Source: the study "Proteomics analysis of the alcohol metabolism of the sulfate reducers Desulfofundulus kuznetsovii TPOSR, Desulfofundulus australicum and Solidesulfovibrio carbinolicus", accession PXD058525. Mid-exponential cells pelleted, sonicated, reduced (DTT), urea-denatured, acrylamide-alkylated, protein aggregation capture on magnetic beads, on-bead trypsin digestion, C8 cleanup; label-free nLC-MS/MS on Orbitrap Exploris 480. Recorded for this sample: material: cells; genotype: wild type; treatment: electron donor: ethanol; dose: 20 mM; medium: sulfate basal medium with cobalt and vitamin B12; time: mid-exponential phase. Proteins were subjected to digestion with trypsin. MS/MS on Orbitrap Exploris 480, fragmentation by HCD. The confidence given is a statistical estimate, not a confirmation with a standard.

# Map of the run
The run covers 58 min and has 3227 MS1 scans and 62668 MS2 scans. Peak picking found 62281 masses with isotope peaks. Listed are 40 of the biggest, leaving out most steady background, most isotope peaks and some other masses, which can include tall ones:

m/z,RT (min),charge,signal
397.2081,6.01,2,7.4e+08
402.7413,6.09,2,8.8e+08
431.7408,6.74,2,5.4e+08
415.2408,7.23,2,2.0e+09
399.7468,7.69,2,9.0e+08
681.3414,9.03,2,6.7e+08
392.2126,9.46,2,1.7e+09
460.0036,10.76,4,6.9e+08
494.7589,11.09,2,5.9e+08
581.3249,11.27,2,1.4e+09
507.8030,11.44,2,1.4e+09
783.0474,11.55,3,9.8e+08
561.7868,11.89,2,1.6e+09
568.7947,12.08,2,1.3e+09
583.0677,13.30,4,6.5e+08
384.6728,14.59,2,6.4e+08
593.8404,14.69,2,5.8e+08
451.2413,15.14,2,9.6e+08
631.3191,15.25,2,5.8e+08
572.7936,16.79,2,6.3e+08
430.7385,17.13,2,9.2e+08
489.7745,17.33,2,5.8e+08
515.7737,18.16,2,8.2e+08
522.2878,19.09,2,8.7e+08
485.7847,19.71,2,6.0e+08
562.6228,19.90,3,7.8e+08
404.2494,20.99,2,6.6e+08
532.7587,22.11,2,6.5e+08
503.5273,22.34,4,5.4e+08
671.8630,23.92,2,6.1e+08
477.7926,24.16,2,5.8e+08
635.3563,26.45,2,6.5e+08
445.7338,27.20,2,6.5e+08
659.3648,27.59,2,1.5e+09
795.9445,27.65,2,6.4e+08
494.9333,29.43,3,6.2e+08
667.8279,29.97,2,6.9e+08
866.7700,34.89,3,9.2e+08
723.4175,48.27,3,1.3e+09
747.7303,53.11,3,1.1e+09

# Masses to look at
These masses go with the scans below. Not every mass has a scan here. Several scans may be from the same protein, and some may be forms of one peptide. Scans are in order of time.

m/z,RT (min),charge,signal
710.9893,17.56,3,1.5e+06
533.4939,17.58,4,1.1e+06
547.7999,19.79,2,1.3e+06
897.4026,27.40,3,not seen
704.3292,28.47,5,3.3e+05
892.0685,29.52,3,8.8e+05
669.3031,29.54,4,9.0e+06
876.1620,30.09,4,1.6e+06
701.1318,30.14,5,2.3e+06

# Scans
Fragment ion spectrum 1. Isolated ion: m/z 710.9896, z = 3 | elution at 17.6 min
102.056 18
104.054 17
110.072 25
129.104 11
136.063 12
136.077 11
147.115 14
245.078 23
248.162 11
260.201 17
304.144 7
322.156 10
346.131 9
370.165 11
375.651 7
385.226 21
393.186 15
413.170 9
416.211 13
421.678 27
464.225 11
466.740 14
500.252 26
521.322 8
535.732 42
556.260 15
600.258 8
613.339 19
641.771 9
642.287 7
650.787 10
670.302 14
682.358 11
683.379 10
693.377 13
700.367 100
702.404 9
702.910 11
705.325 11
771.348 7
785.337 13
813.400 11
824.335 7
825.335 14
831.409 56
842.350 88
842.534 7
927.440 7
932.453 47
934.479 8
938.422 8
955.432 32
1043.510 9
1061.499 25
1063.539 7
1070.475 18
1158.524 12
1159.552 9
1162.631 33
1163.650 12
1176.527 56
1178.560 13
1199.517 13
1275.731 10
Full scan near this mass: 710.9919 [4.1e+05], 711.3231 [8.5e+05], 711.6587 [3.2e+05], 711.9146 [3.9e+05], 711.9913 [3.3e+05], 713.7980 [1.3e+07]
Peak assignments: 147.115 -> y1 +K; 248.162 -> y2 +T; 385.226 -> y3 +H; 500.252 -> y4 +D; 613.339 -> y5 +I; 700.367 -> y6 +S; 831.409 -> y7 +M; 416.211 -> y7++; 932.453 -> y8 +T; 466.740 -> y8++; 1061.499 -> y9 +E; 1176.527 -> y10 +D; 322.156 -> b3 +PSH; 393.186 -> b4 +A; 556.260 -> b5 +Y; 670.302 -> b6 +N; 785.337 -> b7 +D; 842.350 -> b8 +G; 421.678 -> b8++; 955.432 -> b9 +I; 1070.475 -> b10 +D; 535.732 -> b10++; 1199.517 -> b11 +E; 600.258 -> b11++; 650.787 -> b12++ +T; 129.104 -> y1-H2O; 682.358 -> y6-H2O; 813.400 -> y7-H2O; 1043.510 -> y9-H2O; 1158.524 -> y10-H2O; 304.144 -> b3-H2O; 824.335 -> b8-H2O; 825.335 -> b8-NH3; 413.170 -> b8-NH3++; 938.422 -> b9-NH3; 641.771 -> b12-H2O++; 927.440 -> a9; 705.325 -> prec-NH3+++; 245.078 -> int. DE; 102.056 -> imm(E); 104.054 -> imm(M); 110.072 -> imm(H); 136.077 -> imm(Y)
Hits:
1. PSHAYNDGIDETMSIDHTK	99%

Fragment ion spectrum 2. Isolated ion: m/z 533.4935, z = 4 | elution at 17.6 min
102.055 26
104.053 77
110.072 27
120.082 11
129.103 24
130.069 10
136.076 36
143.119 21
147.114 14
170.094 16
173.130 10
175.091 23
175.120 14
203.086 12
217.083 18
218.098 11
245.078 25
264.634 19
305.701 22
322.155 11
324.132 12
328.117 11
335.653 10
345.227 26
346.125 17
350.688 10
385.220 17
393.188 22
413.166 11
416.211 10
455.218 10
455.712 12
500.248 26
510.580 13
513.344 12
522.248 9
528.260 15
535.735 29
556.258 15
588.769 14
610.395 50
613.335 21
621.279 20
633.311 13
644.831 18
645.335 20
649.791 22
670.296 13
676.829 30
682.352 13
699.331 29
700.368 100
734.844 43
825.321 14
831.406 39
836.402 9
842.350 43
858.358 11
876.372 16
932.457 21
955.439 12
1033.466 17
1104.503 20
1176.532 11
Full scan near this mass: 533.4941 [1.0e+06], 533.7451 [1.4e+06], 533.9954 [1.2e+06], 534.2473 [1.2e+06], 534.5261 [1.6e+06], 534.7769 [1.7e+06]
Same neutral mass as scan 1, in a different charge state and at about the same time. The peaks in common include scan 1's y3, y4, y5, y6, y7, y7++, y8 and y10.
Peak assignments: 147.114 -> y1 +K; 385.220 -> y3 +HT; 500.248 -> y4 +D; 613.335 -> y5 +I; 700.368 -> y6 +S; 350.688 -> y6++; 831.406 -> y7 +M; 416.211 -> y7++; 932.457 -> y8 +T; 1176.532 -> y10 +DE; 588.769 -> y10++; 322.155 -> b3 +PSH; 393.188 -> b4 +A; 556.258 -> b5 +Y; 670.296 -> b6 +N; 335.653 -> b6++; 842.350 -> b8 +DG; 955.439 -> b9 +I; 535.735 -> b10++ +D; 129.103 -> y1-H2O; 682.352 -> y6-H2O; 522.248 -> y9-H2O++; 825.321 -> b8-NH3; 413.166 -> b8-NH3++; 528.260 -> a5; 217.083 -> int. DE-CO; 245.078 -> int. DE; 328.117 -> int. DET-H2O; 346.125 -> int. DET; 102.055 -> imm(E); 104.053 -> imm(M); 110.072 -> imm(H); 136.076 -> imm(Y)
Hits:
1. PSHAYNDGIDETMSIDHTK	99%

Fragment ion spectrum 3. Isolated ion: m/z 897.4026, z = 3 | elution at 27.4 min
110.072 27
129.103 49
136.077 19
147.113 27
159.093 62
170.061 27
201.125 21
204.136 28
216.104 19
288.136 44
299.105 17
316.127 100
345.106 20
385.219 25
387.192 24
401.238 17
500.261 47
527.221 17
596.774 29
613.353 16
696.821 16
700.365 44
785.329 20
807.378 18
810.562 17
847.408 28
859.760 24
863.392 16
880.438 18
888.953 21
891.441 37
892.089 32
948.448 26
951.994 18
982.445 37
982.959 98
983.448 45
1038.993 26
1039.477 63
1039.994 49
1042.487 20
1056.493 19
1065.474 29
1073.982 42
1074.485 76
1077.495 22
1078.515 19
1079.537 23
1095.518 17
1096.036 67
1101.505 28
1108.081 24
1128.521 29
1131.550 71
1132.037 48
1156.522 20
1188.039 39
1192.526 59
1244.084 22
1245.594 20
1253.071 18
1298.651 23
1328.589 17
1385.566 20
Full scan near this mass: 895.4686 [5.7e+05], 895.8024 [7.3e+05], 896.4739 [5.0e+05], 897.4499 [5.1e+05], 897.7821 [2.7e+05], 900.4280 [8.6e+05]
Compared with scan 1, the neutral mass is about 559.24 Da heavier. The peaks in common include scan 1's y1, y3 and y6.
Peak assignments: 147.113 -> y1 +K; 385.219 -> y3 +HT; 700.365 -> y6 +SID; 847.408 -> y7 +M(ox); 948.448 -> y8 +T; 1077.495 -> y9 +E; 1192.526 -> y10 +D; 1073.982 -> y19++; 1188.039 -> y21++ +ID; 316.127 -> b2 +WE; 1385.566 -> b12; 129.103 -> y1-H2O; 1128.521 -> y10-CH4SO; 1065.474 -> y19-NH3++; 288.136 -> a2; 110.072 -> imm(H); 136.077 -> imm(Y); 159.093 -> imm(W); 1074.485 -> y19++ 13C
Hits:
1. WEIDPSHAYNDGIDETM(ox)SIDHTK	90%

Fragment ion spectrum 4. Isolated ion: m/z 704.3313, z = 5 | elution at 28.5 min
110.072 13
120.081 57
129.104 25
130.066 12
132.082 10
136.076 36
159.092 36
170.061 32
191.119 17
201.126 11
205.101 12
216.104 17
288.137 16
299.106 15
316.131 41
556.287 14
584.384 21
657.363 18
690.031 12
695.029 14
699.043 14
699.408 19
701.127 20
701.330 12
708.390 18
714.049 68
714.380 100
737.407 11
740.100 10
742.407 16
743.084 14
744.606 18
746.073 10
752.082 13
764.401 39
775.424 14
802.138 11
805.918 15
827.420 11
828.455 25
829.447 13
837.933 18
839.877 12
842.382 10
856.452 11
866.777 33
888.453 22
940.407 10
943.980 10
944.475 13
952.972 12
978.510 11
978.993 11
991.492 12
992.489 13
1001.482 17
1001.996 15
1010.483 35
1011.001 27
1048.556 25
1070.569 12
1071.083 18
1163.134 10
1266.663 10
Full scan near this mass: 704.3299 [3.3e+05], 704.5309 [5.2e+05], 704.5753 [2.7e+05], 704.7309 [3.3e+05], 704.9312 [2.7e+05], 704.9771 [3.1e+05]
Peak assignments: 764.401 -> y14++; 837.933 -> y15++ +M(ox); 888.453 -> y16++ +T; 952.972 -> y17++ +E; 1010.483 -> y18++ +D; 316.131 -> b2 +WE; 129.104 -> y1-H2O; 828.455 -> y8-H2O; 856.452 -> y16-CH4SO++; 943.980 -> y17-H2O++; 944.475 -> y17-NH3++; 1001.482 -> y18-H2O++; 288.137 -> a2; 110.072 -> imm(H); 120.081 -> imm(F); 136.076 -> imm(Y); 159.092 -> imm(W)
Hits:
1. WEIDPSHAYNDGIDETM(ox)SIDHTKHSLFGASK	60%
2. something else	40%

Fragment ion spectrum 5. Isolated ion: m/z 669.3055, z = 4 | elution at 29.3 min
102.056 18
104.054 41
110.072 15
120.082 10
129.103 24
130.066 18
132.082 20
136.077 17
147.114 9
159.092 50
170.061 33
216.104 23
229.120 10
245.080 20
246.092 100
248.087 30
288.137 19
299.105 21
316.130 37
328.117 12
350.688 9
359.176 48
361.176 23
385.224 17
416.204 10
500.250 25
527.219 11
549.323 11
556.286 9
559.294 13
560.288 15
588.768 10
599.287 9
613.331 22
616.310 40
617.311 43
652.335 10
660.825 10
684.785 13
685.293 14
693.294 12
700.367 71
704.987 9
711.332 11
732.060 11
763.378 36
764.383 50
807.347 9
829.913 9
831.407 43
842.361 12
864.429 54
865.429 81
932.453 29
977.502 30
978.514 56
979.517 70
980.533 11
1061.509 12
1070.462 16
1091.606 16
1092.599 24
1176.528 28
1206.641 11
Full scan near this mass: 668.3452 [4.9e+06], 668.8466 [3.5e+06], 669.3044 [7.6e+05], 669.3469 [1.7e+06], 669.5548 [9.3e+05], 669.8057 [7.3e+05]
Against scan 3, the neutral mass is about 15.99 Da lighter. Recurring here: scan 3's b2, y1, y3 and y6. Shifted by that mass: scan 3's y7 to 831.407, y8 to 932.453, y9 to 1061.509, y10 to 1176.528.
Peak assignments: 147.114 -> y1 +K; 385.224 -> y3 +HT; 500.250 -> y4 +D; 613.331 -> y5 +I; 700.367 -> y6 +S; 350.688 -> y6++; 831.407 -> y7 +M; 416.204 -> y7++; 932.453 -> y8 +T; 1061.509 -> y9 +E; 1176.528 -> y10 +D; 588.768 -> y10++; 316.130 -> b2 +WE; 693.294 -> b12++; 807.347 -> b14++ +ID; 129.103 -> y1-H2O; 684.785 -> b12-NH3++; 288.137 -> a2; 102.056 -> imm(E); 104.054 -> imm(M); 110.072 -> imm(H); 136.077 -> imm(Y); 159.092 -> imm(W); 685.293 -> b12-NH3++ 13C
Hits:
1. WEIDPSHAYNDGIDETMSIDHTK	99%
Likely also present: MNILTFGPNGSGK (2+, m/z 668.34): 246.092 -> b2; 359.176 -> b3; 616.310 -> y7; 763.378 -> y8; 864.429 -> y9

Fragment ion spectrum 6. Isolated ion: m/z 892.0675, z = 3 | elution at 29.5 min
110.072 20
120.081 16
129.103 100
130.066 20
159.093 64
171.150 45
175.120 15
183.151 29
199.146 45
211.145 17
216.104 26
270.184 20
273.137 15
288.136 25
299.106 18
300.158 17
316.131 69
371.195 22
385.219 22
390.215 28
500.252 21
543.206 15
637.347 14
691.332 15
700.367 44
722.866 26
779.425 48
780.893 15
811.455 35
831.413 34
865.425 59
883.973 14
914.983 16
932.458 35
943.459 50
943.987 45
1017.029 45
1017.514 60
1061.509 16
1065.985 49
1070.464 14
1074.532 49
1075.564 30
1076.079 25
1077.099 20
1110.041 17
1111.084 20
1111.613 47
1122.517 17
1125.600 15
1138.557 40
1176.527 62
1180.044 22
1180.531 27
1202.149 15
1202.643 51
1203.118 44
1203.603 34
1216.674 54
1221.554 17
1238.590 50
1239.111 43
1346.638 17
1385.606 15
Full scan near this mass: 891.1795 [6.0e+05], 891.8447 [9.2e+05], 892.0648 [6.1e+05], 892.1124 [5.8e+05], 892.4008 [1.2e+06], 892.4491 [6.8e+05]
Same neutral mass as scan 5, at another charge and at about the same time. Recurring here: scan 5's b2, y3, y4, y6, y7, y8, y9 and y10.
Peak assignments: 385.219 -> y3 +HTK; 500.252 -> y4 +D; 700.367 -> y6 +SI; 831.413 -> y7 +M; 932.458 -> y8 +T; 1061.509 -> y9 +E; 1176.527 -> y10 +D; 1346.638 -> y12 +GI; 1065.985 -> y19++; 1180.044 -> y21++ +ID; 316.131 -> b2 +WE; 1385.606 -> b12; 129.103 -> y1-H2O; 288.136 -> a2; 110.072 -> imm(H); 159.093 -> imm(W)
Hits:
1. WEIDPSHAYNDGIDETMSIDHTK	90%

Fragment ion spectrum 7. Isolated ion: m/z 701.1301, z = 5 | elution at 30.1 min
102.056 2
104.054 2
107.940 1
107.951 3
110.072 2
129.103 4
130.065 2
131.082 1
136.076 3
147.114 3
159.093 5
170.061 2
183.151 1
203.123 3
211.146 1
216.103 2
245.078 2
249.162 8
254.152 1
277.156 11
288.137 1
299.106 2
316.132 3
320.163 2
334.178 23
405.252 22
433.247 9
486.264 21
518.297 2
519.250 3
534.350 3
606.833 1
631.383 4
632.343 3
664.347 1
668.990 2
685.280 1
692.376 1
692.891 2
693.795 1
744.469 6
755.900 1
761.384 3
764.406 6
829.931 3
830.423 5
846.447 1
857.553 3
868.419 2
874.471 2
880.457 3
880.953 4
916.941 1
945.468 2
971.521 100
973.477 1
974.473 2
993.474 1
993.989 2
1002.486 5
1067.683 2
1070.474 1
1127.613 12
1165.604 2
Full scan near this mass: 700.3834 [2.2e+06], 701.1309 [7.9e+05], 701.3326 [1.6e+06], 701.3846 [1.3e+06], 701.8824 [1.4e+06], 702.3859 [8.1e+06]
Relative to scan 5, the neutral mass is about 827.42 Da heavier. Shared peaks include scan 5's b2 and y1. Shifted by that mass, divided by the ion's charge: scan 5's y6++ to 764.406 (y14++ here), y7++ to 829.931 (y15++ here), y10++ to 1002.486 (y18++ here).
Peak assignments: 147.114 -> y1 +K; 846.447 -> y8; 606.833 -> y11++ +HTK; 664.347 -> y12++ +D; 764.406 -> y14++ +SI; 829.931 -> y15++ +M; 880.457 -> y16++ +T; 1002.486 -> y18++ +DE; 316.132 -> b2 +WE; 129.103 -> y1-H2O; 993.474 -> y18-H2O++; 288.137 -> a2; 102.056 -> imm(E); 104.054 -> imm(M); 110.072 -> imm(H); 136.076 -> imm(Y); 159.093 -> imm(W); 880.953 -> y16++ 13C
Hits:
1. WEIDPSHAYNDGIDETMSIDHTKHSLFGASK	90%

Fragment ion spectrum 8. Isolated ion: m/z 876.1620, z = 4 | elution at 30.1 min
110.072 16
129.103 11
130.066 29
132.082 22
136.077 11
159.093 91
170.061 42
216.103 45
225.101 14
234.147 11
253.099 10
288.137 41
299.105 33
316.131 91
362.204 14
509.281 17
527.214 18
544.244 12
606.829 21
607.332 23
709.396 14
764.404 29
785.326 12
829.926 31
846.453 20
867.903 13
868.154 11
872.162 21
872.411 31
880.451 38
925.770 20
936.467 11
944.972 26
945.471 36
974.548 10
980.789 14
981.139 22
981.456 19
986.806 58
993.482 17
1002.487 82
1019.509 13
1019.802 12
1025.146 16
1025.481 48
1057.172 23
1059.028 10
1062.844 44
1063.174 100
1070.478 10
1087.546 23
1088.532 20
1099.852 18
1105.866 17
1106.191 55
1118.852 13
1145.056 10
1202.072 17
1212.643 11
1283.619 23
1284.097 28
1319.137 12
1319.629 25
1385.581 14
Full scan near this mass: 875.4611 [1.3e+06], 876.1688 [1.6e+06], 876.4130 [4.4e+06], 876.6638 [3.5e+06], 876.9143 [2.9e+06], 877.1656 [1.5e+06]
Same neutral mass as scan 7, in a different charge state and at about the same time. Shared peaks include scan 7's b2, y8, y11++, y14++, y15++, y16++ and y18++.
Peak assignments: 234.147 -> y2 +SK; 362.204 -> y4 +GA; 509.281 -> y5 +F; 709.396 -> y7 +SL; 846.453 -> y8 +H; 974.548 -> y9 +K; 1212.643 -> y11 +HT; 606.829 -> y11++; 764.404 -> y14++ +SID; 829.926 -> y15++ +M; 880.451 -> y16++ +T; 944.972 -> y17++ +E; 1002.487 -> y18++ +D; 1059.028 -> y19++ +I; 1087.546 -> y20++ +G; 1145.056 -> y21++ +D; 1202.072 -> y22++ +N; 1283.619 -> y23++ +Y; 1319.137 -> y24++ +A; 986.806 -> y27+++ +PSH; 1025.146 -> y28+++ +D; 1062.844 -> y29+++ +I; 1105.866 -> y30+++ +E; 316.131 -> b2 +WE; 544.244 -> b4 +ID; 1385.581 -> b12; 129.103 -> y1-H2O; 936.467 -> y17-NH3++; 993.482 -> y18-H2O++; 288.137 -> a2; 225.101 -> int. SH; 110.072 -> imm(H); 136.077 -> imm(Y); 159.093 -> imm(W); 607.332 -> y11++ 13C; 945.471 -> y17++ 13C; 1025.481 -> y28+++ 13C; 1063.174 -> y29+++ 13C; 1106.191 -> y30+++ 13C; 1319.629 -> y24++ 13C
Hits:
1. WEIDPSHAYNDGIDETMSIDHTKHSLFGASK	99%

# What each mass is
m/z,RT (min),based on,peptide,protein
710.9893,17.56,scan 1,PSHAYNDGIDETMSIDHTK,NAD-dependent epimerase (A0A4P6HGZ1)
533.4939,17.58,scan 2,PSHAYNDGIDETMSIDHTK,NAD-dependent epimerase (A0A4P6HGZ1)
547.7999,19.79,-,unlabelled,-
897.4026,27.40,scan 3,WEIDPSHAYNDGIDETM(ox)SIDHTK,NAD-dependent epimerase (A0A4P6HGZ1)
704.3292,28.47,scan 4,WEIDPSHAYNDGIDETM(ox)SIDHTKHSLFGASK (uncertain),"NAD-dependent epimerase (A0A4P6HGZ1), if the peptide is right"
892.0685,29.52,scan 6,WEIDPSHAYNDGIDETMSIDHTK,NAD-dependent epimerase (A0A4P6HGZ1)
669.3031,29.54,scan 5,WEIDPSHAYNDGIDETMSIDHTK,NAD-dependent epimerase (A0A4P6HGZ1)
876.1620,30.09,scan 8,WEIDPSHAYNDGIDETMSIDHTKHSLFGASK,NAD-dependent epimerase (A0A4P6HGZ1)
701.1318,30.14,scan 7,WEIDPSHAYNDGIDETMSIDHTKHSLFGASK,NAD-dependent epimerase (A0A4P6HGZ1)

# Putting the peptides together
- Scans 1, 2, 3, 5, 6, 7 and 8: 3 peptides of NAD-dependent epimerase (C3Y92_03590, A0A4P6HGZ1, Solidesulfovibrio carbinolicus). These scans cover residues 155-185 of its 355 residues. Scan 4 may belong here too.